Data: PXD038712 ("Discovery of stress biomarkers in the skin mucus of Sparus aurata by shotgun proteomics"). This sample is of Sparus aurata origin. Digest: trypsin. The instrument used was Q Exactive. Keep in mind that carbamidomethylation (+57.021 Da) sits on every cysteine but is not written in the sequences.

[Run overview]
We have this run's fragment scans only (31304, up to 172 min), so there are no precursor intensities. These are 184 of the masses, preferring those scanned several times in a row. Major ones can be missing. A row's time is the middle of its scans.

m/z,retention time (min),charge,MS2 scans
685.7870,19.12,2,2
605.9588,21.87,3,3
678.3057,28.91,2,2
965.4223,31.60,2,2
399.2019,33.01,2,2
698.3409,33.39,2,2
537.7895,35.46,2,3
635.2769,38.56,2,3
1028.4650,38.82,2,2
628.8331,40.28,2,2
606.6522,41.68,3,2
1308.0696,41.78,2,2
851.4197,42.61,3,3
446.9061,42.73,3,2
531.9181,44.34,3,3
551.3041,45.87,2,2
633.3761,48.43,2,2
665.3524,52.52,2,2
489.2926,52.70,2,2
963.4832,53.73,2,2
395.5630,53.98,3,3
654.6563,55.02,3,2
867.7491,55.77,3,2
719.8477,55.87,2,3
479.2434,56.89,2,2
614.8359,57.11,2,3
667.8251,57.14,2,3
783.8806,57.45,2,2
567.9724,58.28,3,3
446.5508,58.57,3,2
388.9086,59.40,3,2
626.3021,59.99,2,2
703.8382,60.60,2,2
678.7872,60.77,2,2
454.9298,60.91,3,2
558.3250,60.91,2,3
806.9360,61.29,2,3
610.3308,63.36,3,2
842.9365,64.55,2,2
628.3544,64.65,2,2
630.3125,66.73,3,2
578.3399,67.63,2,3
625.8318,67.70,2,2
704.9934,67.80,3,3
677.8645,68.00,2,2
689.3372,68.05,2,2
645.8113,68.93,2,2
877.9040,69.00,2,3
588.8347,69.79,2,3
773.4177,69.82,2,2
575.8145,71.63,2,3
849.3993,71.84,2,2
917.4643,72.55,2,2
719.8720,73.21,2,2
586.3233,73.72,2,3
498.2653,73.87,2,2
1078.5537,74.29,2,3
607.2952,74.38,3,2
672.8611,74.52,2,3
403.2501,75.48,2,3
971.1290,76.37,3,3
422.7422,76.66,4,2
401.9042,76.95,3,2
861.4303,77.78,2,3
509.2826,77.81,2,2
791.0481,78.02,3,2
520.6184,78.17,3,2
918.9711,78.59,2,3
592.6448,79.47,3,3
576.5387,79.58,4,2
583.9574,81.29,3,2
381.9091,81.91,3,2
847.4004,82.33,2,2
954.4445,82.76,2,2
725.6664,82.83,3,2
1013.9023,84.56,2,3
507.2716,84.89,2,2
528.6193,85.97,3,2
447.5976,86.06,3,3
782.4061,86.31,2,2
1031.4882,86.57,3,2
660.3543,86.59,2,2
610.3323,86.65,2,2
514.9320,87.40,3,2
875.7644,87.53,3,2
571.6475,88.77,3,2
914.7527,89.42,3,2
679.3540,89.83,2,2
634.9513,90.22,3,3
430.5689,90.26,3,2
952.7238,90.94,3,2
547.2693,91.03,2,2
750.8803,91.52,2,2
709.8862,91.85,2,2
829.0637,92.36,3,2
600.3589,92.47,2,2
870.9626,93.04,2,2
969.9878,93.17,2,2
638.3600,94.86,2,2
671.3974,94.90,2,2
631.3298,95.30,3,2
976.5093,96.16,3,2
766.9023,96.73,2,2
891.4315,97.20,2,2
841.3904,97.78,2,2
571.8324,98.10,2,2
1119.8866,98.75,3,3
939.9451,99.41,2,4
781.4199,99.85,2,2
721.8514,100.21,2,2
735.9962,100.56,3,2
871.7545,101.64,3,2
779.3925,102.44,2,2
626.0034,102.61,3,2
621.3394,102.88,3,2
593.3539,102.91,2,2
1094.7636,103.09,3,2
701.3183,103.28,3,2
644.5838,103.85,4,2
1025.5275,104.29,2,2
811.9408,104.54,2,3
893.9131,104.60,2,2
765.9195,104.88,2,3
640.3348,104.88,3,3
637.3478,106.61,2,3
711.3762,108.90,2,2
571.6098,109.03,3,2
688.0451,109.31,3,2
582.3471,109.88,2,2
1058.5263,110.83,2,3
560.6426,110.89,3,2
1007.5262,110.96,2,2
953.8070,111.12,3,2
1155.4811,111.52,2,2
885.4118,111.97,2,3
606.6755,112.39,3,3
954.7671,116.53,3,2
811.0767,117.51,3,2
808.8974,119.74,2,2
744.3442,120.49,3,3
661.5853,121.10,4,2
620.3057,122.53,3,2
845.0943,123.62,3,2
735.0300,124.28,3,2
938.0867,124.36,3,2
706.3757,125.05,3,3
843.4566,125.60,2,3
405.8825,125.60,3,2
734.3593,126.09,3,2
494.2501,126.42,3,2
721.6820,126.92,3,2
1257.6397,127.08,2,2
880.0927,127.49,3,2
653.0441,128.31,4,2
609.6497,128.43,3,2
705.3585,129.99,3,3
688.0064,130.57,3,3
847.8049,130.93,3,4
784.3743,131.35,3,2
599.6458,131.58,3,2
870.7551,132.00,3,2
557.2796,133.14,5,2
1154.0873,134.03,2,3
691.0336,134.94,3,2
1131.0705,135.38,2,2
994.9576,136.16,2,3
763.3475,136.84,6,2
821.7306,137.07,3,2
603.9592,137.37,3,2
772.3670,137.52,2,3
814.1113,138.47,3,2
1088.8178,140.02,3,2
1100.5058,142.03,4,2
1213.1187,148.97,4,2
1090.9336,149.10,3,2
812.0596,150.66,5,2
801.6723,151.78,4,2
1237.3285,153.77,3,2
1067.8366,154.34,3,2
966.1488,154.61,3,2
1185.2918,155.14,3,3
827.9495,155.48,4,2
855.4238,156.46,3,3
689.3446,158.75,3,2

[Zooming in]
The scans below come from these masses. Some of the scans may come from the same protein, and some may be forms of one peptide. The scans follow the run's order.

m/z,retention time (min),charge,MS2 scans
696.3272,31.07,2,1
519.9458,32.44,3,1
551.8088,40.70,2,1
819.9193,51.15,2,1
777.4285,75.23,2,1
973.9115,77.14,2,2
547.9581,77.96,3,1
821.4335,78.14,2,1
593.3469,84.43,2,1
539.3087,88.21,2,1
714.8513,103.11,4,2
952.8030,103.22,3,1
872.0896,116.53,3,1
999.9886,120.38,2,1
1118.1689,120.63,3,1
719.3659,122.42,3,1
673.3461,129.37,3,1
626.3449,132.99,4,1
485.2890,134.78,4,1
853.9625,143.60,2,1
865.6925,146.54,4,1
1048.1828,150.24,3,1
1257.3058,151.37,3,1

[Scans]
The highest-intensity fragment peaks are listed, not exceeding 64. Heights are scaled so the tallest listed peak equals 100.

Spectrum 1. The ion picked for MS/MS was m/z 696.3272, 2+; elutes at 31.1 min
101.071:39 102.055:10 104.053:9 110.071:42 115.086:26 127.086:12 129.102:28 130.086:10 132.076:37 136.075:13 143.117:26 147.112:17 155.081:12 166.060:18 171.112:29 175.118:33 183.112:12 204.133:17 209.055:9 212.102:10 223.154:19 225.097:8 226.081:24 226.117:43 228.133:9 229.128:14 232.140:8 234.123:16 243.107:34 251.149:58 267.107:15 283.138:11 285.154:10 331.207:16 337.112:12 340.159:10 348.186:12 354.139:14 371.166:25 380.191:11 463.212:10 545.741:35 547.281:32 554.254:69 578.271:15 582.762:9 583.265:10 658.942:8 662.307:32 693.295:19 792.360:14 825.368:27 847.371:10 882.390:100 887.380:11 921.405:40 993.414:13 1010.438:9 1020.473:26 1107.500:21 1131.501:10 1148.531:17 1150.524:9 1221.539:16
First choice: VAGGPQGYDSEGVR
P(correct): 90%
Other candidates: none found
Source protein: DNA replication licensing factor MCM6 (MCM6, A0A671TUN1)
Identified fragments:
| m/z | ion |
|---|---|
| 175.118 | y1 |
| 331.207 | y3 |
| 547.281 | y5 |
| 662.307 | y6 |
| 825.368 | y7 |
| 882.390 | y8 |
| 1107.500 | y10 |
| 554.254 | y10++ |
| 582.762 | y11++ |
| 1221.539 | y12 |
| 171.112 | b2 |
| 228.133 | b3 |
| 285.154 | b4 |
| 993.414 | y9-NH3 |
| 545.741 | y10-NH3++ |
| 143.117 | a2 |
| 212.102 | GGP internal |
| 283.138 | GPQ internal |
| 340.159 | GGPQ internal |
| 101.071 | imm. Q |
| 102.055 | imm. E |
| 136.075 | imm. Y |
| 583.265 | y11++ M+1 |
Apparently also in the isolation window: NQQVEVDCSVGR, 2+, precursor 695.82. Ions: y2 232.140, b2 243.107, b3 371.166, y5 578.271, y6 693.295, y7 792.360, y8 921.405, y9 1020.473, y10 1148.531

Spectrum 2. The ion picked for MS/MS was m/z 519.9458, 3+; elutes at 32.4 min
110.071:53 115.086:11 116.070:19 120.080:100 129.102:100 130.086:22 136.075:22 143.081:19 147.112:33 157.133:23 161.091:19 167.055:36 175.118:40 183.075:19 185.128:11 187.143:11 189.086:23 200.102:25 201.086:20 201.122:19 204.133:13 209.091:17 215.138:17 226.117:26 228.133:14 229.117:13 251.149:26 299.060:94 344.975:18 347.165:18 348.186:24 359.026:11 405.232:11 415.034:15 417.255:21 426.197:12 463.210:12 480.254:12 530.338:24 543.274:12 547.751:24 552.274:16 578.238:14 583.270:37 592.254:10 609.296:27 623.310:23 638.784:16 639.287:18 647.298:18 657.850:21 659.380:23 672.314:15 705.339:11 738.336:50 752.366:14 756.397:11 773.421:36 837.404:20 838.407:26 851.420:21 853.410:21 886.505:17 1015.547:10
First choice: DKAEVELNEINRK
P(correct): 99%
Other candidates: none found
Source protein: 1-phosphatidylinositol 4,5-bisphosphate phosphodiesterase (PLCB3, A0A671Z142)
Identified fragments:
| m/z | ion |
|---|---|
| 147.112 | y1 |
| 417.255 | y3 |
| 530.338 | y4 |
| 659.380 | y5 |
| 773.421 | y6 |
| 886.505 | y7 |
| 1015.547 | y8 |
| 657.850 | y11++ |
| 543.274 | b5 |
| 672.314 | b6 |
| 129.102 | y1-H2O |
| 130.086 | y1-NH3 |
| 756.397 | y6-NH3 |
| 226.117 | b2-H2O |
| 426.197 | b4-H2O |
Apparently also in the isolation window: LHETAAM(+15.99)AAQHSMVDDGSGK, 4+, precursor 518.73. Ions: y2 204.133, b2 251.149, y4 348.186, y5 463.210, b5 552.274, y6 578.238, b6 623.310

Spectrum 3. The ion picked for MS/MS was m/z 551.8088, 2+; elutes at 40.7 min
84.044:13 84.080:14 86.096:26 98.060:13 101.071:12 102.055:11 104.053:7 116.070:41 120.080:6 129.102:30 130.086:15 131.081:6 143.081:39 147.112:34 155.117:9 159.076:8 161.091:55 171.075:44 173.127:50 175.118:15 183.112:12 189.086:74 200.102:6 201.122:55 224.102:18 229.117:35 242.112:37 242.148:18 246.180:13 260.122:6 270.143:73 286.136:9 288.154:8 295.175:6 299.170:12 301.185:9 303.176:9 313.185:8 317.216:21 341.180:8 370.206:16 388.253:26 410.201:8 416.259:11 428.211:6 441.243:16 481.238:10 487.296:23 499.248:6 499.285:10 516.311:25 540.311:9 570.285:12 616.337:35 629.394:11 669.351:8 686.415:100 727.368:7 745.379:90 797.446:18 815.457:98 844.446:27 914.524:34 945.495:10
First choice: STVEGIQAAVK
P(correct): 99%
Other candidates: none found
Source protein: Vinculin (VCL, A0A671YIS2)
Identified fragments:
| m/z | ion |
|---|---|
| 147.112 | y1 |
| 246.180 | y2 |
| 317.216 | y3 |
| 388.253 | y4 |
| 516.311 | y5 |
| 629.394 | y6 |
| 686.415 | y7 |
| 815.457 | y8 |
| 914.524 | y9 |
| 189.086 | b2 |
| 288.154 | b3 |
| 129.102 | y1-H2O |
| 130.086 | y1-NH3 |
| 499.285 | y5-NH3 |
| 797.446 | y8-H2O |
| 171.075 | b2-H2O |
| 270.143 | b3-H2O |
| 161.091 | a2 |
| 143.081 | AA internal |
| 173.127 | TV-CO internal |
| 183.112 | TV-H2O internal |
| 200.102 | QA internal |
| 201.122 | TV internal |
| 229.117 | VE internal |
| 242.148 | IQ internal |
| 286.136 | VEG internal |
| 299.170 | GIQ internal |
| 313.185 | IQA internal |
| 370.206 | GIQA internal |
| 428.211 | EGIQ internal |
| 84.044 | imm. E-H2O |
| 84.080 | imm. K-NH3 |
| 86.096 | imm. L/I |
| 101.071 | imm. Q |
| 102.055 | imm. E |

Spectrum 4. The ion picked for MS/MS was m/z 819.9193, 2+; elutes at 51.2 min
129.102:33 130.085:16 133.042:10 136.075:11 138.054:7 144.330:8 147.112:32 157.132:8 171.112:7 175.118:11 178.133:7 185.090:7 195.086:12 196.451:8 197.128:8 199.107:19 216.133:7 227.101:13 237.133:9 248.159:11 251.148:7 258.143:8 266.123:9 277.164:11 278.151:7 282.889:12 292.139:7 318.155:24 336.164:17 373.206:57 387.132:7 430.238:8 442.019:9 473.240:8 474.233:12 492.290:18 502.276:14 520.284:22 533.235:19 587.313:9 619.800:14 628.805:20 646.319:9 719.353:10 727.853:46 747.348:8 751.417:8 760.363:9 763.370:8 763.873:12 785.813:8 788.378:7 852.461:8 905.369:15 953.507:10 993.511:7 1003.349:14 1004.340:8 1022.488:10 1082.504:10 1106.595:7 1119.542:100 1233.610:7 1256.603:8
First choice: LAPTHPVYNICPEK
P(correct): 99%
Other candidates: none found
Source protein: Protein farnesyltransferase subunit beta (FNTB, A0A671WKV3)
Identified fragments:
| m/z | ion |
|---|---|
| 147.112 | y1 |
| 373.206 | y3 |
| 533.235 | y4 |
| 646.319 | y5 |
| 760.363 | y6 |
| 1022.488 | y8 |
| 1119.542 | y9 |
| 1256.603 | y10 |
| 628.805 | y10++ |
| 727.853 | y12++ |
| 763.370 | y13++ |
| 520.284 | b5 |
| 993.511 | b9 |
| 1106.595 | b10 |
| 129.102 | y1-H2O |
| 130.085 | y1-NH3 |
| 258.143 | y2-H2O |
| 619.800 | y10-H2O++ |
| 502.276 | b5-H2O |
| 157.132 | a2 |
| 492.290 | a5 |
| 171.112 | PT-CO internal |
| 197.128 | PV internal |
| 199.107 | PT internal |
| 227.101 | PE internal |
| 318.155 | PTH-H2O internal |
| 336.164 | PTH internal |
| 387.132 | CPE internal |
| 474.233 | PVYN internal |
| 587.313 | PVYNI internal |
| 747.348 | PVYNIC internal |
| 133.042 | imm. C(cam) |
| 136.075 | imm. Y |
| 763.873 | y13++ M+1 |

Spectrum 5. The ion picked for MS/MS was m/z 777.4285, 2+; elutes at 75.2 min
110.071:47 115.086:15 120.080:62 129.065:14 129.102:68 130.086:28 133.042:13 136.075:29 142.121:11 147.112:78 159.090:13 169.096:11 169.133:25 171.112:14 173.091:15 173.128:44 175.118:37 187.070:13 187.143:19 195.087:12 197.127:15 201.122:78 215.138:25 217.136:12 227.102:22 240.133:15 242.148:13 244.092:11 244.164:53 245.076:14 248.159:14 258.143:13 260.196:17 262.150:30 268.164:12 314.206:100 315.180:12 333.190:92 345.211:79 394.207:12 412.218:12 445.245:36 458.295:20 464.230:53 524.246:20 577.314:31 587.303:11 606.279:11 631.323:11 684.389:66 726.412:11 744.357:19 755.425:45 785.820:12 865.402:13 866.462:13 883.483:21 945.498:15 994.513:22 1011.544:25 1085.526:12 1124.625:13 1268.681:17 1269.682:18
First choice: ATLGSIQQAPELPTK
P(correct): 99%
Other candidates: none found
Source protein: Tyrosine-protein kinase (ABL1, A0A671YJB1)
Identified fragments:
| m/z | ion |
|---|---|
| 147.112 | y1 |
| 248.159 | y2 |
| 345.211 | y3 |
| 458.295 | y4 |
| 684.389 | y6 |
| 755.425 | y7 |
| 883.483 | y8 |
| 1011.544 | y9 |
| 1124.625 | y10 |
| 1268.681 | y12 |
| 173.091 | b2 |
| 129.102 | y1-H2O |
| 130.086 | y1-NH3 |
| 866.462 | y8-NH3 |
| 994.513 | y9-NH3 |
| 268.164 | b3-H2O |
| 412.218 | b5-H2O |
| 240.133 | LGS-H2O internal |
| 258.143 | LGS internal |
| 1269.682 | y12 M+1 |

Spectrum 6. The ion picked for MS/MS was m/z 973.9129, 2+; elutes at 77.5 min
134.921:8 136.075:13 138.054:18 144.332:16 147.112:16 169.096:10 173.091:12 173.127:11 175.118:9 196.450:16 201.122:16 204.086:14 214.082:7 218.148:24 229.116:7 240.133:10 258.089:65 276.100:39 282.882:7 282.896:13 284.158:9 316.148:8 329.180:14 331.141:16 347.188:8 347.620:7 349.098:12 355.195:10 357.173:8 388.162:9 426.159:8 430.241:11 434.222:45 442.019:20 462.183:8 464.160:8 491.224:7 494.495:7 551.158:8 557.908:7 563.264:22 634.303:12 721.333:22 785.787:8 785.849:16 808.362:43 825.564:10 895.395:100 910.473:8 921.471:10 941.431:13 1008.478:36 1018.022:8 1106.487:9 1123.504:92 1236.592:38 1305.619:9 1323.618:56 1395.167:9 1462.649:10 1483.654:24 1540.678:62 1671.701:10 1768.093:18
First choice: GSMMGCSIDISSSAESEAK
P(correct): 99%
Other candidates: none found
Source protein: Calpain 9 (CAPN9, A0A671TLG5)
Identified fragments:
| m/z | ion |
|---|---|
| 147.112 | y1 |
| 218.148 | y2 |
| 347.188 | y3 |
| 434.222 | y4 |
| 563.264 | y5 |
| 634.303 | y6 |
| 721.333 | y7 |
| 808.362 | y8 |
| 895.395 | y9 |
| 1008.478 | y10 |
| 1123.504 | y11 |
| 1236.592 | y12 |
| 1323.618 | y13 |
| 1483.654 | y14 |
| 1540.678 | y15 |
| 1671.701 | y16 |
| 276.100 | b3 |
| 464.160 | b5 |
| 201.122 | y2-NH3 |
| 329.180 | y3-H2O |
| 1106.487 | y11-NH3 |
| 1305.619 | y13-H2O |
| 258.089 | b3-H2O |
| 229.116 | ID internal |
| 316.148 | SID internal |
| 349.098 | MGC internal |

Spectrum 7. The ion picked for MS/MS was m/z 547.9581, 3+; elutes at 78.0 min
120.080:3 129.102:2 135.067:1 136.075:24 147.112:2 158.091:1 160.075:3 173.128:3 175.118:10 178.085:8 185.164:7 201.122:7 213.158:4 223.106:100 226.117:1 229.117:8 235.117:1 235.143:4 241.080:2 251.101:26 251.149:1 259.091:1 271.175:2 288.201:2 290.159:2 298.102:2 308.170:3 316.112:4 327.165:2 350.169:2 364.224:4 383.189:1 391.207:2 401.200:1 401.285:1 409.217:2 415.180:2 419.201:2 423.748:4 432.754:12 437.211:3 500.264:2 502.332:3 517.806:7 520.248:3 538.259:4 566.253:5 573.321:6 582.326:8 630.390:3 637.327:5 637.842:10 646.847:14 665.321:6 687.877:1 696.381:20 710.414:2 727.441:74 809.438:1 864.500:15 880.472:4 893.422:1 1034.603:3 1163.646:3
First choice: SYVEEGLHPQTIIR
P(correct): 99%
Other candidates: none found
Source protein: T-complex protein 1 subunit eta (CCT7, A0A671TU70)
Identified fragments:
| m/z | ion |
|---|---|
| 175.118 | y1 |
| 288.201 | y2 |
| 401.285 | y3 |
| 502.332 | y4 |
| 630.390 | y5 |
| 727.441 | y6 |
| 364.224 | y6++ |
| 864.500 | y7 |
| 432.754 | y7++ |
| 1034.603 | y9 |
| 517.806 | y9++ |
| 1163.646 | y10 |
| 582.326 | y10++ |
| 646.847 | y11++ |
| 696.381 | y12++ |
| 251.101 | b2 |
| 350.169 | b3 |
| 158.091 | y1-NH3 |
| 271.175 | y2-NH3 |
| 710.414 | y6-NH3 |
| 423.748 | y7-H2O++ |
| 573.321 | y10-H2O++ |
| 637.842 | y11-H2O++ |
| 223.106 | a2 |
| 201.122 | VE-CO internal |
| 226.117 | PQ internal |
| 229.117 | VE internal |
| 235.117 | HP internal |
| 241.080 | EE-H2O internal |
| 251.149 | LH internal |
| 259.091 | EE internal |
| 298.102 | EEG-H2O internal |
| 308.170 | GLH internal |
| 316.112 | EEG internal |
| 327.165 | PQT internal |
| 415.180 | VEEG internal |
| 437.211 | EGLH internal |
| 136.075 | imm. Y |

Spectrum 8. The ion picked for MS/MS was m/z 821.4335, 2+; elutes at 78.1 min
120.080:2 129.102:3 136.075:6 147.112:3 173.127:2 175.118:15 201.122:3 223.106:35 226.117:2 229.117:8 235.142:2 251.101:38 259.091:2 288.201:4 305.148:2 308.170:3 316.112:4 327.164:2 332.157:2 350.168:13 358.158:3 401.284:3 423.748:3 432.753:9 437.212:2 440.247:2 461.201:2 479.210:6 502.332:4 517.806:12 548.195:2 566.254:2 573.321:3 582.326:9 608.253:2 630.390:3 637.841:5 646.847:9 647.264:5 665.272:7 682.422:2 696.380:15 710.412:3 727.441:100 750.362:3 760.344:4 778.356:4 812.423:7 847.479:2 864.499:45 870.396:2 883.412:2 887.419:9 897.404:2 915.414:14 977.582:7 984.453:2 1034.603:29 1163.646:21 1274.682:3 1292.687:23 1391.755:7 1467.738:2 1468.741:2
Same neutral mass as scan 7, at another charge and at about the same time. Shared peaks include scan 7's y7, y7++, y9, y9++, y10, y10++, y11++ and y12++.
First choice: SYVEEGLHPQTIIR
P(correct): 99%
Other candidates: none found
Source protein: T-complex protein 1 subunit eta (CCT7, A0A671TU70)
Identified fragments:
| m/z | ion |
|---|---|
| 175.118 | y1 |
| 288.201 | y2 |
| 401.284 | y3 |
| 502.332 | y4 |
| 630.390 | y5 |
| 727.441 | y6 |
| 864.499 | y7 |
| 432.753 | y7++ |
| 977.582 | y8 |
| 1034.603 | y9 |
| 517.806 | y9++ |
| 1163.646 | y10 |
| 582.326 | y10++ |
| 1292.687 | y11 |
| 646.847 | y11++ |
| 1391.755 | y12 |
| 696.380 | y12++ |
| 251.101 | b2 |
| 350.168 | b3 |
| 479.210 | b4 |
| 608.253 | b5 |
| 665.272 | b6 |
| 778.356 | b7 |
| 915.414 | b8 |
| 1467.738 | b13 |
| 710.412 | y6-NH3 |
| 847.479 | y7-NH3 |
| 423.748 | y7-H2O++ |
| 573.321 | y10-H2O++ |
| 1274.682 | y11-H2O |
| 637.841 | y11-H2O++ |
| 332.157 | b3-H2O |
| 461.201 | b4-H2O |
| 647.264 | b6-H2O |
| 760.344 | b7-H2O |
| 897.404 | b8-H2O |
| 223.106 | a2 |
| 750.362 | a7 |
| 887.419 | a8 |
| 812.423 | precursor-H2O++ |
| 201.122 | VE-CO internal |
| 226.117 | PQ internal |
| 229.117 | VE internal |
| 259.091 | EE internal |
| 308.170 | GLH internal |
| 316.112 | EEG internal |
| 327.164 | PQT internal |
| 358.158 | VEE internal |
| 437.212 | EGLH internal |
| 440.247 | PQTI internal |
| 136.075 | imm. Y |
| 1468.741 | b13 M+1 |

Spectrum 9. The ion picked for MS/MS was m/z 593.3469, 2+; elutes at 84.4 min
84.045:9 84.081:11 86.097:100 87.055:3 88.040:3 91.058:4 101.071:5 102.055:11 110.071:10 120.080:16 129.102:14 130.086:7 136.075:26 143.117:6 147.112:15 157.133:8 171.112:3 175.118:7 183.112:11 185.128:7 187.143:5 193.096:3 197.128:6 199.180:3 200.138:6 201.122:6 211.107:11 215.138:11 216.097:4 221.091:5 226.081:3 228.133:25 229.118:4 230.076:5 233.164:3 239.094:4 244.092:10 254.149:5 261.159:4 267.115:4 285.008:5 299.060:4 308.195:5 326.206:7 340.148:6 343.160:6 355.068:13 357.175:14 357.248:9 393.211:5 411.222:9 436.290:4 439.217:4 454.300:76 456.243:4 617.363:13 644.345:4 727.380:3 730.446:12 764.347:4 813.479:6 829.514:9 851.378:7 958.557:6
First choice: LNEVLYPPLK
P(correct): 99%
Other candidates: none found
Source protein: 1-phosphatidylinositol 4,5-bisphosphate phosphodiesterase (PLCB3, A0A671Z142)
Identified fragments:
| m/z | ion |
|---|---|
| 147.112 | y1 |
| 357.248 | y3 |
| 454.300 | y4 |
| 617.363 | y5 |
| 730.446 | y6 |
| 829.514 | y7 |
| 958.557 | y8 |
| 228.133 | b2 |
| 357.175 | b3 |
| 456.243 | b4 |
| 129.102 | y1-H2O |
| 130.086 | y1-NH3 |
| 436.290 | y4-H2O |
| 211.107 | b2-NH3 |
| 340.148 | b3-NH3 |
| 439.217 | b4-NH3 |
| 200.138 | a2 |
| 201.122 | EV-CO internal |
| 216.097 | NE-CO internal |
| 226.081 | NE-H2O internal |
| 229.118 | EV internal |
| 244.092 | NE internal |
| 308.195 | PPL internal |
| 343.160 | NEV internal |
| 84.045 | imm. E-H2O |
| 84.081 | imm. K-NH3 |
| 86.097 | imm. L/I |
| 87.055 | imm. N |
| 102.055 | imm. E |
| 136.075 | imm. Y |

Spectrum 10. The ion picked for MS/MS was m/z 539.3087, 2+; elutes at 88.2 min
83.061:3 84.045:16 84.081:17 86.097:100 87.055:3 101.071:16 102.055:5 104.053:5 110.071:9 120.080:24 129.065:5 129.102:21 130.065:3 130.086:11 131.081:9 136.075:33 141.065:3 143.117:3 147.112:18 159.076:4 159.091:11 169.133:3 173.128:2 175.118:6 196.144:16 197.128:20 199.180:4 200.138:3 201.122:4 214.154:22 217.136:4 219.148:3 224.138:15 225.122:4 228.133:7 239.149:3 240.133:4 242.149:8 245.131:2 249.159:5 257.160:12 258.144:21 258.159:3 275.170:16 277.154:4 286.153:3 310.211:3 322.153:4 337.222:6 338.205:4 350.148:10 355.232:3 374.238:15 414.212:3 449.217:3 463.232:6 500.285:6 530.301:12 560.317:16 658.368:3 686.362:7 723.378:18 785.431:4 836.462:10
First choice: QLIYWVQK
P(correct): 99%
Other candidates: none found
Source protein: N-acylglucosamine 2-epimerase (RENBP, A0A671Y073)
Identified fragments:
| m/z | ion |
|---|---|
| 147.112 | y1 |
| 275.170 | y2 |
| 374.238 | y3 |
| 560.317 | y4 |
| 723.378 | y5 |
| 836.462 | y6 |
| 242.149 | b2 |
| 355.232 | b3 |
| 129.102 | y1-H2O |
| 130.086 | y1-NH3 |
| 257.160 | y2-H2O |
| 258.144 | y2-NH3 |
| 224.138 | b2-H2O |
| 225.122 | b2-NH3 |
| 337.222 | b3-H2O |
| 338.205 | b3-NH3 |
| 500.285 | b4-H2O |
| 686.362 | b5-H2O |
| 785.431 | b6-H2O |
| 101.071 | a1 |
| 214.154 | a2 |
| 530.301 | precursor-H2O++ |
| 200.138 | VQ-CO internal |
| 228.133 | VQ internal |
| 249.159 | IY-CO internal |
| 258.159 | WV-CO internal |
| 277.154 | IY internal |
| 286.153 | WV internal |
| 322.153 | YW-CO internal |
| 350.148 | YW internal |
| 414.212 | WVQ internal |
| 449.217 | YWV internal |
| 463.232 | IYW internal |
| 84.045 | imm. Q-NH3 |
| 84.081 | imm. K-NH3 |
| 86.097 | imm. L/I |
| 136.075 | imm. Y |
| 159.091 | imm. W |

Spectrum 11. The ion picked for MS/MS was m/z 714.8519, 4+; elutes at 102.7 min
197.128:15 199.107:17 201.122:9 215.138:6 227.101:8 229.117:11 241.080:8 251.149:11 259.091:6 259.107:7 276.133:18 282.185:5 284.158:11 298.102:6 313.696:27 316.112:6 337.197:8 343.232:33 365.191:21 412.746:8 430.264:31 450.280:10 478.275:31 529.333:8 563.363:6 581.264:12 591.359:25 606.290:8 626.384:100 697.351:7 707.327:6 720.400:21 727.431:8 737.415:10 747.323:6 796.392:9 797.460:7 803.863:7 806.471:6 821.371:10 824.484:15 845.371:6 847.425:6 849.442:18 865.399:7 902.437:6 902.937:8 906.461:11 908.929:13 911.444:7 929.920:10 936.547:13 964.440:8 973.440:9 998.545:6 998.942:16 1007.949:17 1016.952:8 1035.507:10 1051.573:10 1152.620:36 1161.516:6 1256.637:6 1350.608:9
First choice: GAVHLLEEGEEADLHEESSPTPVSPVK
P(correct): 99%
Other candidates: none found
Source protein: protein-serine/threonine phosphatase (SSH3, A0A671WYH6)
Identified fragments:
| m/z | ion |
|---|---|
| 343.232 | y3 |
| 430.264 | y4 |
| 529.333 | y5 |
| 626.384 | y6 |
| 313.696 | y6++ |
| 727.431 | y7 |
| 824.484 | y8 |
| 412.746 | y8++ |
| 998.545 | y10 |
| 1256.637 | y12 |
| 697.351 | y13++ |
| 911.444 | y17++ |
| 365.191 | b4 |
| 478.275 | b5 |
| 591.359 | b6 |
| 720.400 | b7 |
| 849.442 | b8 |
| 906.461 | b9 |
| 1035.507 | b10 |
| 1350.608 | b13 |
| 865.399 | b16++ |
| 929.920 | b17++ |
| 973.440 | b18++ |
| 1016.952 | b19++ |
| 806.471 | y8-H2O |
| 902.437 | y17-H2O++ |
| 902.937 | y17-NH3++ |
| 964.440 | b18-H2O++ |
| 1007.949 | b19-H2O++ |
| 337.197 | a4 |
| 450.280 | a5 |
| 563.363 | a6 |
| 197.128 | PV internal |
| 199.107 | PT internal |
| 201.122 | DL-CO internal |
| 229.117 | DL internal |
| 241.080 | EE-H2O internal |
| 251.149 | HL internal |
| 259.091 | EE internal |
| 284.158 | PVS internal |
| 298.102 | EEG-H2O internal |
| 316.112 | EEG internal |

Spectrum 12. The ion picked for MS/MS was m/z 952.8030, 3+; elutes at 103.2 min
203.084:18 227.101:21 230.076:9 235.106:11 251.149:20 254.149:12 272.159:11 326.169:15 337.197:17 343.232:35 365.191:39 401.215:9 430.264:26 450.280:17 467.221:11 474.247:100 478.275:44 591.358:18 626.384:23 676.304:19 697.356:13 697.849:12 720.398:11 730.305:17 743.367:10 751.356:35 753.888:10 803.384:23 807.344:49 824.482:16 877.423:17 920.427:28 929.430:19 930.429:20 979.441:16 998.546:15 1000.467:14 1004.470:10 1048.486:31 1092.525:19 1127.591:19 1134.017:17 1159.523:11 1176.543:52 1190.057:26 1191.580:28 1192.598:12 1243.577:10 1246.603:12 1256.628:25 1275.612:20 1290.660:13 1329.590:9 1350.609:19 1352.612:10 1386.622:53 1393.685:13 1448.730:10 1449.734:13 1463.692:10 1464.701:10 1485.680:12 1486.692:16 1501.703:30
The same neutral mass as scan 11, in a different charge state. The peaks in common include scan 11's b7, b13, y3, y4, y6, y8, y10 and y12.
First choice: GAVHLLEEGEEADLHEESSPTPVSPVK
P(correct): 99%
Other candidates: none found
Source protein: protein-serine/threonine phosphatase (SSH3, A0A671WYH6)
Identified fragments:
| m/z | ion |
|---|---|
| 343.232 | y3 |
| 430.264 | y4 |
| 626.384 | y6 |
| 824.482 | y8 |
| 998.546 | y10 |
| 1127.591 | y11 |
| 1256.628 | y12 |
| 1393.685 | y13 |
| 753.888 | y14++ |
| 1004.470 | y19++ |
| 1190.057 | y22++ |
| 1246.603 | y23++ |
| 365.191 | b4 |
| 478.275 | b5 |
| 591.358 | b6 |
| 720.398 | b7 |
| 1350.609 | b13 |
| 1463.692 | b14 |
| 337.197 | a4 |
| 450.280 | a5 |
| 1464.701 | b14 M+1 |

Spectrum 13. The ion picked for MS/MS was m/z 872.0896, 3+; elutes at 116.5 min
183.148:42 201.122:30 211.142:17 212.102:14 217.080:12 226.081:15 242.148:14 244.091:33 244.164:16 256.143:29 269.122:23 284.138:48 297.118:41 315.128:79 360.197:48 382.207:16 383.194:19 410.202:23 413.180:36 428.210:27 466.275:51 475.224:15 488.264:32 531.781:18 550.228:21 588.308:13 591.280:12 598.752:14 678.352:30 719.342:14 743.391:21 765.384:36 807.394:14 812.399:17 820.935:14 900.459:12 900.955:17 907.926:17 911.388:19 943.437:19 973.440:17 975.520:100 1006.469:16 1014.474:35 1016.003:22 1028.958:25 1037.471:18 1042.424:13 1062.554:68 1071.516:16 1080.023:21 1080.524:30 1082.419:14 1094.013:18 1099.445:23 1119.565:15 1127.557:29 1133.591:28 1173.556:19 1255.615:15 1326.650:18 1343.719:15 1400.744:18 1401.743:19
First choice: TAPWETEGPNMGPLASPISPDYRK
P(correct): 90%
Other candidates: none found
Source protein: Epidermal growth factor receptor kinase substrate 8-like protein 2 (EPS8L2, A0A671W9C0)
Identified fragments:
| m/z | ion |
|---|---|
| 466.275 | y3 |
| 678.352 | y5 |
| 765.384 | y6 |
| 383.194 | y6++ |
| 975.520 | y8 |
| 488.264 | y8++ |
| 1062.554 | y9 |
| 531.781 | y9++ |
| 1133.591 | y10 |
| 1343.719 | y12 |
| 1400.744 | y13 |
| 900.459 | y17++ |
| 1080.023 | y20++ |
| 1071.516 | y20-NH3++ |
| 242.148 | a3 |
| 269.122 | GPN internal |
| 413.180 | PWE internal |
| 900.955 | y17++ M+1 |
| 1080.524 | y20++ M+1 |
| 1401.743 | y13 M+1 |

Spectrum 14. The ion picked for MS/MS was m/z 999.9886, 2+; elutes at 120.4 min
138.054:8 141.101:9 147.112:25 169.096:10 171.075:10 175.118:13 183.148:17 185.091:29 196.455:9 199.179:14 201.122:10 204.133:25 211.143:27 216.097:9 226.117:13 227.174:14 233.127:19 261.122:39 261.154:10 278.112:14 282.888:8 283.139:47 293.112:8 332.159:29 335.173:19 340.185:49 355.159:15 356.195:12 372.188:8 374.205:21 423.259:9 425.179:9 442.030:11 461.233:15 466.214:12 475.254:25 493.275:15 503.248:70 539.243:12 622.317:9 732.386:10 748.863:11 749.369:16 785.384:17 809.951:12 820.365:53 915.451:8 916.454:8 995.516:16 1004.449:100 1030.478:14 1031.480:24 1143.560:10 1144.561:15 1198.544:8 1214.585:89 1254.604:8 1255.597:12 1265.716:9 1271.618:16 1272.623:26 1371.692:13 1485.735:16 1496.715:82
First choice: YPLEPGQPLPSPQEMMGK
P(correct): 99%
Other candidates: none found
Source protein: 1-phosphatidylinositol 4,5-bisphosphate phosphodiesterase (PLCB3, A0A671Z142)
Identified fragments:
| m/z | ion |
|---|---|
| 147.112 | y1 |
| 204.133 | y2 |
| 335.173 | y3 |
| 466.214 | y4 |
| 820.365 | y7 |
| 1004.449 | y9 |
| 1214.585 | y11 |
| 1496.715 | y14 |
| 748.863 | y14++ |
| 261.122 | b2 |
| 374.205 | b3 |
| 503.248 | b4 |
| 785.384 | b7 |
| 995.516 | b9 |
| 356.195 | b3-H2O |
| 233.127 | a2 |
| 475.254 | a4 |
| 183.148 | PL-CO internal |
| 185.091 | PS internal |
| 211.143 | PL internal |
| 226.117 | QP internal |
| 283.139 | PGQ internal |
| 340.185 | PLE internal |
| 355.159 | PQE internal |
| 493.275 | PGQPL internal |
| 539.243 | PSPQE internal |
| 622.317 | PLEPGQ internal |
| 749.369 | y14++ M+1 |

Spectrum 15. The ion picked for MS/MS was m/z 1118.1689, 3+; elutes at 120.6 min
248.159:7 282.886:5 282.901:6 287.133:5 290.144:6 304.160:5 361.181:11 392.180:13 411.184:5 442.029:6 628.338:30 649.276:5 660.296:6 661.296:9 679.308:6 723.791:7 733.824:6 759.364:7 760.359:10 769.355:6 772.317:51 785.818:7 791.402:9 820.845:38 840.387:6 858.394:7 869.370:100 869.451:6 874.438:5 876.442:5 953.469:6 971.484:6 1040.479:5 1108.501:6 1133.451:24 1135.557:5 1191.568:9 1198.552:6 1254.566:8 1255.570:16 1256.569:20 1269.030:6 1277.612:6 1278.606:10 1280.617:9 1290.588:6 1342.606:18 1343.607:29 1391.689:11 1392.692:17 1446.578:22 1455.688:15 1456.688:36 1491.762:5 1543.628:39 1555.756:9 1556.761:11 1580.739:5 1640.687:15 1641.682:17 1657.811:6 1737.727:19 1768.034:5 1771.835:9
First choice: ATALEMGTTIDADLPDPPPPSEPEEESEEER
P(correct): 90%
Other candidates: none found
Source protein: Calpain 9 (CAPN9, A0A671TLG5)
Identified fragments:
| m/z | ion |
|---|---|
| 304.160 | y2 |
| 649.276 | y5 |
| 1133.451 | y9 |
| 1446.578 | y12 |
| 723.791 | y12++ |
| 1543.628 | y13 |
| 772.317 | y13++ |
| 1640.687 | y14 |
| 820.845 | y14++ |
| 1737.727 | y15 |
| 869.370 | y15++ |
| 1290.588 | b13 |
| 287.133 | y2-NH3 |
| 858.394 | b9-H2O |
| 971.484 | b10-H2O |
| 411.184 | PPSE internal |
| 1641.682 | y14 M+1 |

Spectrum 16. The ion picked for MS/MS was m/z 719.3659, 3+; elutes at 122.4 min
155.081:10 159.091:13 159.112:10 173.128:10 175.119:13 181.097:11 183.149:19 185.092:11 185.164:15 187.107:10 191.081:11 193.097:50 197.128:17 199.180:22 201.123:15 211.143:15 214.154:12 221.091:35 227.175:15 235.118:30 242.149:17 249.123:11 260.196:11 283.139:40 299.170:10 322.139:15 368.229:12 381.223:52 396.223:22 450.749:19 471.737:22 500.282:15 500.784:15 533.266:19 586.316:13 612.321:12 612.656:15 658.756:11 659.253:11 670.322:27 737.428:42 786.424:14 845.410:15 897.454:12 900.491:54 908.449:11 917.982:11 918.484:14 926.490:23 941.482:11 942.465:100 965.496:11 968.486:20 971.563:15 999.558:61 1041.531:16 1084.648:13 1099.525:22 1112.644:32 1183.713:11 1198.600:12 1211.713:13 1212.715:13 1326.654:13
First choice: GYTPGQIIQVMANIHNQSGK
P(correct): 90%
Other candidates: none found
Source protein: Arrestin domain containing 1a (arrdc1a, A0A671YRR7)
Identified fragments:
| m/z | ion |
|---|---|
| 533.266 | y5 |
| 670.322 | y6 |
| 897.454 | y8 |
| 968.486 | y9 |
| 1099.525 | y10 |
| 1198.600 | y11 |
| 1326.654 | y12 |
| 917.982 | y17++ |
| 612.321 | y17+++ |
| 221.091 | b2 |
| 322.139 | b3 |
| 187.107 | y2-NH3 |
| 1041.531 | y19-NH3++ |
| 193.097 | a2 |
| 283.139 | PGQ internal |
| 299.170 | GQI internal |
| 396.223 | PGQI internal |
| 612.656 | y17+++ M+1 |
| 918.484 | y17++ M+1 |
Apparently also in the isolation window: LRLPAGEYVIVPSTFEPHK, 3+, precursor 718.40. Ions: y3 381.223, b7 737.428, y7 845.410, b8 900.491, y8 942.465, b9 999.558, b10 1112.644, b11 1211.713

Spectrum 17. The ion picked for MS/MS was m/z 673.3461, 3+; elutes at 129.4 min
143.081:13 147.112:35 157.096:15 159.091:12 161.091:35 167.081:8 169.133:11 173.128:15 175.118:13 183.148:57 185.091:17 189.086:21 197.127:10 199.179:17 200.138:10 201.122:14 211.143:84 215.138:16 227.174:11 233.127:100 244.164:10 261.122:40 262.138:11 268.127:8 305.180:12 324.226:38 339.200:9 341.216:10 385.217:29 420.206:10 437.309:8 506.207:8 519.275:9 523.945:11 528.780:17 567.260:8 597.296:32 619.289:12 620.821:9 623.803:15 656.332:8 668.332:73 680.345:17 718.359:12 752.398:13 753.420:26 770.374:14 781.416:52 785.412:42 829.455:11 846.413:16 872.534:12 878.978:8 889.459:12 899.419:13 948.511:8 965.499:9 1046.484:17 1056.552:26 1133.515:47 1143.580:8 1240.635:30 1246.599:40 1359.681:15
First choice: TSPYPLILSFENHVDSAK
P(correct): 99%
Other candidates: none found
Source protein: 1-phosphatidylinositol 4,5-bisphosphate phosphodiesterase (PLCB3, A0A671Z142)
Identified fragments:
| m/z | ion |
|---|---|
| 147.112 | y1 |
| 305.180 | y3 |
| 420.206 | y4 |
| 519.275 | y5 |
| 656.332 | y6 |
| 770.374 | y7 |
| 899.419 | y8 |
| 1046.484 | y9 |
| 1133.515 | y10 |
| 567.260 | y10++ |
| 1246.599 | y11 |
| 623.803 | y11++ |
| 1359.681 | y12 |
| 680.345 | y12++ |
| 785.412 | y14++ |
| 189.086 | b2 |
| 200.138 | y2-H2O |
| 201.122 | y2-NH3 |
| 268.127 | b3-H2O |
| 161.091 | a2 |
| 324.226 | PLI internal |
| 437.309 | PLIL internal |

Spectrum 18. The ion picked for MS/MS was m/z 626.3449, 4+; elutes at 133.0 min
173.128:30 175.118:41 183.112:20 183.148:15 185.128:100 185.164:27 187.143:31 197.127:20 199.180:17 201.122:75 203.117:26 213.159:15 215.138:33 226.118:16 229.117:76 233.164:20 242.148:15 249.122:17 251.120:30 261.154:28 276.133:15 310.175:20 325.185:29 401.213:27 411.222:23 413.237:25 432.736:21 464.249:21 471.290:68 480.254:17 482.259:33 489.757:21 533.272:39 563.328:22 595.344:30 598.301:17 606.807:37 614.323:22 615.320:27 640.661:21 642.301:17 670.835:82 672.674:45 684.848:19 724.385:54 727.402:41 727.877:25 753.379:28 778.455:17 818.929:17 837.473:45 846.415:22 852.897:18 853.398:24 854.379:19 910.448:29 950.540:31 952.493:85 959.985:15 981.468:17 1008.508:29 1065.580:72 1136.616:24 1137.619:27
First choice: DRTQLIHNSFQLVTAGHLPLNK
P(correct): 99%
Other candidates: none found
Source protein: Aminopeptidase (erap2, A0A671VS60)
Identified fragments:
| m/z | ion |
|---|---|
| 261.154 | y2 |
| 471.290 | y4 |
| 778.455 | y7 |
| 950.540 | y9 |
| 1065.580 | y19++ |
| 251.120 | b4++ |
| 614.323 | b5 |
| 727.402 | b6 |
| 432.736 | b7++ |
| 489.757 | b8++ |
| 533.272 | b9++ |
| 606.807 | b10++ |
| 670.835 | b11++ |
| 959.985 | b17++ |
| 818.929 | b14-NH3++ |
| 325.185 | PLN internal |

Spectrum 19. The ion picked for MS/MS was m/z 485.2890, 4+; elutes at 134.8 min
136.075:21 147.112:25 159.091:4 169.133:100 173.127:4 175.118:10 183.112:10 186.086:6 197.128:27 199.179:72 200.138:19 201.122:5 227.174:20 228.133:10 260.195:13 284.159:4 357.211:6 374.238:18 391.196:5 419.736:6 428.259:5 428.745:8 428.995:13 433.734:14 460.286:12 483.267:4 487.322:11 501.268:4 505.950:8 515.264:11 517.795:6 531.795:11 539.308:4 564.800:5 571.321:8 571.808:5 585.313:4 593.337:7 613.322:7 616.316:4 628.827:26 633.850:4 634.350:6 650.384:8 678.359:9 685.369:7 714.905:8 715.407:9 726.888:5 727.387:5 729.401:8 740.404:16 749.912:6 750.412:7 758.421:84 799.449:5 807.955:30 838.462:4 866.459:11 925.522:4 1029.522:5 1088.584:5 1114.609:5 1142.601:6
First choice: ILPVSAIRPGFHYINLK
P(correct): 99%
Other candidates: none found
Source protein: 1-phosphatidylinositol 4,5-bisphosphate phosphodiesterase (PLCB3, A0A671Z142)
Identified fragments:
| m/z | ion |
|---|---|
| 147.112 | y1 |
| 260.195 | y2 |
| 374.238 | y3 |
| 487.322 | y4 |
| 650.384 | y5 |
| 1088.584 | y9 |
| 714.905 | y12++ |
| 758.421 | y13++ |
| 505.950 | y13+++ |
| 807.955 | y14++ |
| 571.321 | y15+++ |
| 428.745 | y15++++ |
| 227.174 | b2 |
| 357.211 | y3-NH3 |
| 749.912 | y13-NH3++ |
| 799.449 | y14-NH3++ |
| 199.179 | a2 |
| 169.133 | PV-CO internal |
| 197.128 | PV internal |
| 200.138 | IN-CO internal |
| 228.133 | IN internal |
| 284.159 | PVS internal |
| 391.196 | YIN internal |
| 428.259 | SAIR internal |
| 136.075 | imm. Y |
| 428.995 | y15++++ M+1 |
| 715.407 | y12++ M+1 |
| 750.412 | y13-NH3++ M+1 |

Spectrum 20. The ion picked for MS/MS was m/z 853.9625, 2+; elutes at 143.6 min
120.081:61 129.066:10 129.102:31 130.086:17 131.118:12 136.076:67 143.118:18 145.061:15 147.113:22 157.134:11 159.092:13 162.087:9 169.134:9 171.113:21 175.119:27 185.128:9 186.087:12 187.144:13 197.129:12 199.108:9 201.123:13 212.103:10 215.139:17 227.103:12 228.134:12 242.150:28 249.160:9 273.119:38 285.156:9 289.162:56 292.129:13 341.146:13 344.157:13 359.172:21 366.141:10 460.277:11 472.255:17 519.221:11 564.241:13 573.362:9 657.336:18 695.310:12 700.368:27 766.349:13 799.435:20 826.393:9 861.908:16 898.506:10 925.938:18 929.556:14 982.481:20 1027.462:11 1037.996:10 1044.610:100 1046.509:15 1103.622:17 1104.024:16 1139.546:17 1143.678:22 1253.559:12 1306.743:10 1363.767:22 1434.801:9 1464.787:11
First choice: SGQAGYVPFNILDVVK
P(correct): 99%
Other candidates: none found
Source protein: Epidermal growth factor receptor kinase substrate 8-like protein 2 (EPS8L2, A0A671W9C0)
Identified fragments:
| m/z | ion |
|---|---|
| 147.113 | y1 |
| 460.277 | y4 |
| 573.362 | y5 |
| 1044.610 | y9 |
| 1143.678 | y10 |
| 1306.743 | y11 |
| 1363.767 | y12 |
| 1434.801 | y13 |
| 145.061 | b2 |
| 273.119 | b3 |
| 344.157 | b4 |
| 564.241 | b6 |
| 129.102 | y1-H2O |
| 130.086 | y1-NH3 |
| 292.129 | AGY internal |
| 359.172 | PFN internal |
| 472.255 | PFNI internal |
| 700.368 | PFNILD internal |
| 120.081 | imm. F |
| 136.076 | imm. Y |

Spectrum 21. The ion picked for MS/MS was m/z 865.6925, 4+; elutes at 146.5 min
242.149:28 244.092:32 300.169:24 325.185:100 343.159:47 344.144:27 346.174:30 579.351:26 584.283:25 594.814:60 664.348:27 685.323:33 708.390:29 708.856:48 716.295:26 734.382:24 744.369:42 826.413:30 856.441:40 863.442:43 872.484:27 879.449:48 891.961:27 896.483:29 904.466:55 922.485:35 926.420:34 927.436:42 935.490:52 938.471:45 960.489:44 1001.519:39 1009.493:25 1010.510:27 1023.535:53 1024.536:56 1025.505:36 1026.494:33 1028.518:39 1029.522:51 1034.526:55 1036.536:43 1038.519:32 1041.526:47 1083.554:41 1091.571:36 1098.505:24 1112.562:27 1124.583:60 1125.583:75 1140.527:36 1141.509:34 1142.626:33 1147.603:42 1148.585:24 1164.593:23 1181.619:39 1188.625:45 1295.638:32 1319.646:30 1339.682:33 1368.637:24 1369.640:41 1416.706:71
First choice: PNLMQTLEGNPVFVHAGPFANIAHGNSSILADK
P(correct): 90%
Other candidates: none found
Source protein: C-1-tetrahydrofolate synthase, cytoplasmic (MTHFD1, A0A671XDP8)
Identified fragments:
| m/z | ion |
|---|---|
| 904.466 | y9 |
| 1041.526 | y10 |
| 1112.562 | y11 |
| 1339.682 | y13 |
| 856.441 | y17++ |
| 891.961 | y18++ |
| 960.489 | y19++ |
| 1083.554 | y21++ |
| 1181.619 | y23++ |
| 325.185 | b3 |
| 584.283 | b5 |
| 685.323 | b6 |
| 1098.505 | b10 |
| 1025.505 | b19++ |
| 1023.535 | y10-H2O |
| 1001.519 | y20-NH3++ |
| 1124.583 | y22-NH3++ |
| 1024.536 | y10-H2O M+1 |

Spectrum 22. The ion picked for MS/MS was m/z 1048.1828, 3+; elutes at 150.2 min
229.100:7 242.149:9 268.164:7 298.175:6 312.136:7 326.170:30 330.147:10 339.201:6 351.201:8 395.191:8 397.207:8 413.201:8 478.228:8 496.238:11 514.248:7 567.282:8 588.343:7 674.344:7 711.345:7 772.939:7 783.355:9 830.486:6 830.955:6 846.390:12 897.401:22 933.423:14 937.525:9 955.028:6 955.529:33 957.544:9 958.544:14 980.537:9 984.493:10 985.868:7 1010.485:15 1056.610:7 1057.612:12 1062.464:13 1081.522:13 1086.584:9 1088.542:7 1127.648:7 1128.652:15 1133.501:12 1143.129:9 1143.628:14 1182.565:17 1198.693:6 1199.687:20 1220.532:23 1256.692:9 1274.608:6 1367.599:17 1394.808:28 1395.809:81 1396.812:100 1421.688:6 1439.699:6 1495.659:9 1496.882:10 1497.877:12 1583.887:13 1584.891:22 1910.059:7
First choice: LQNPGHALEAGWFLLQFSAESGDEELQR
P(correct): 90%
Other candidates: none found
Source protein: N-acylglucosamine 2-epimerase (RENBP, A0A671Y073)
Identified fragments:
| m/z | ion |
|---|---|
| 674.344 | y5 |
| 395.191 | y6++ |
| 846.390 | y7 |
| 933.423 | y8 |
| 1062.464 | y9 |
| 1133.501 | y10 |
| 1220.532 | y11 |
| 1367.599 | y12 |
| 1495.659 | y13 |
| 1010.485 | y27+++ |
| 242.149 | b2 |
| 1088.542 | b11 |
| 1421.688 | b13 |
| 711.345 | b13++ |

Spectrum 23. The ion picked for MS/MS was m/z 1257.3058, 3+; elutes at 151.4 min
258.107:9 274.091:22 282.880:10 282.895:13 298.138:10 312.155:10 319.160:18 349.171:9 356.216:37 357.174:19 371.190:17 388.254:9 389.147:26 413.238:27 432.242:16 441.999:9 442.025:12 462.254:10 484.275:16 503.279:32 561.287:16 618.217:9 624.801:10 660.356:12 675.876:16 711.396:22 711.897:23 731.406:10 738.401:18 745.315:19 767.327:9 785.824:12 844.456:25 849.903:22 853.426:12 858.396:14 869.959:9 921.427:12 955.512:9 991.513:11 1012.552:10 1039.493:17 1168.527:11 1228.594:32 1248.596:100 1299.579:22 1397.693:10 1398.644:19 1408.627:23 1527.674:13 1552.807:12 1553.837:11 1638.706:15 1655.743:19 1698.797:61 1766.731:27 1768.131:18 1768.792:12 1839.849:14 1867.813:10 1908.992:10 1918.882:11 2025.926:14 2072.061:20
First choice: NELFALRPAPIQAMWLGYPGTSGAPFMDYIISDK
P(correct): 90%
Other candidates: none found
Source protein: UDP-N-acetylglucosamine--peptide N-acetylglucosaminyltransferase 110 kDa subunit (OGT, A0A671W747)
Identified fragments:
| m/z | ion |
|---|---|
| 349.171 | y3 |
| 462.254 | y4 |
| 738.401 | y6 |
| 853.426 | y7 |
| 1228.594 | y10 |
| 1698.797 | y16 |
| 849.903 | y16++ |
| 1918.882 | y18 |
| 357.174 | b3 |
| 844.456 | b7 |
| 1012.552 | b9 |
| 675.876 | b12++ |
| 711.396 | b13++ |
| 1552.807 | b14 |
| 869.959 | b15++ |
| 1908.992 | b17 |
| 2072.061 | b18 |
| 711.897 | b13++ M+1 |
Apparently also in the isolation window: LCDVGEAIQEVMESYEVELDGK, 2+, precursor 1257.08. Ions: y3 319.160, b3 389.147, y4 432.242, y5 561.287, y6 660.356, b7 745.315, b8 858.396, y9 1039.493, y10 1168.527, y11 1299.579, y12 1398.644, y13 1527.674, y14 1655.743, y16 1839.849, y18 2025.926

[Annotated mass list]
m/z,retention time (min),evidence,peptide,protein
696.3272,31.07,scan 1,VAGGPQGYDSEGVR,MCM6
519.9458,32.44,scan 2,DKAEVELNEINRK,PLCB3
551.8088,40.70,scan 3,STVEGIQAAVK,VCL
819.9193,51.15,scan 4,LAPTHPVYNICPEK,FNTB
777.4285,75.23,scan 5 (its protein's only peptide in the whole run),ATLGSIQQAPELPTK,ABL1 (rests on one peptide)
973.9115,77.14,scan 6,GSMMGCSIDISSSAESEAK,CAPN9
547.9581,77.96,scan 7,SYVEEGLHPQTIIR,CCT7
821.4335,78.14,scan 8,SYVEEGLHPQTIIR,CCT7
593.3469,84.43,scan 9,LNEVLYPPLK,PLCB3
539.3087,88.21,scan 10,QLIYWVQK,RENBP
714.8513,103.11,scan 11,GAVHLLEEGEEADLHEESSPTPVSPVK,SSH3
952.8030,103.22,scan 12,GAVHLLEEGEEADLHEESSPTPVSPVK,SSH3
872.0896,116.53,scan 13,TAPWETEGPNMGPLASPISPDYRK,EPS8L2
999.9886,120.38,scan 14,YPLEPGQPLPSPQEMMGK,PLCB3
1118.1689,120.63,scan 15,ATALEMGTTIDADLPDPPPPSEPEEESEEER,CAPN9
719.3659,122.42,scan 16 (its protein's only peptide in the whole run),GYTPGQIIQVMANIHNQSGK,arrdc1a (rests on one peptide)
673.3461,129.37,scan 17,TSPYPLILSFENHVDSAK,PLCB3
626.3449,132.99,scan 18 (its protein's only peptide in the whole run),DRTQLIHNSFQLVTAGHLPLNK,erap2 (rests on one peptide)
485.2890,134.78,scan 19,ILPVSAIRPGFHYINLK,PLCB3
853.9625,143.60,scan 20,SGQAGYVPFNILDVVK,EPS8L2
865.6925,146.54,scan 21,PNLMQTLEGNPVFVHAGPFANIAHGNSSILADK,MTHFD1
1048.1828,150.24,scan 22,LQNPGHALEAGWFLLQFSAESGDEELQR,RENBP
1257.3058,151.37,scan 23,NELFALRPAPIQAMWLGYPGTSGAPFMDYIISDK,OGT

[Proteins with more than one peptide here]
- Scans 2, 9, 14, 17 and 19: 5 peptides of 1-phosphatidylinositol 4,5-bisphosphate phosphodiesterase (PLCB3, A0A671Z142). These scans cover residues 261-270, 405-422, 447-464, 789-805 and 1105-1117 of its 1262 residues.
- Scans 6 and 15: 2 peptides of Calpain 9 (CAPN9, A0A671TLG5). These scans cover residues 223-241 and 486-516 of its 685 residues.
- Scans 10 and 22: 2 peptides of N-acylglucosamine 2-epimerase (RENBP, A0A671Y073). These scans cover residues 176-183 and 267-294 of its 467 residues.
- Scans 13 and 20: 2 peptides of Epidermal growth factor receptor kinase substrate 8-like protein 2 (EPS8L2, A0A671W9C0). These scans cover residues 441-464 and 526-541 of its 689 residues.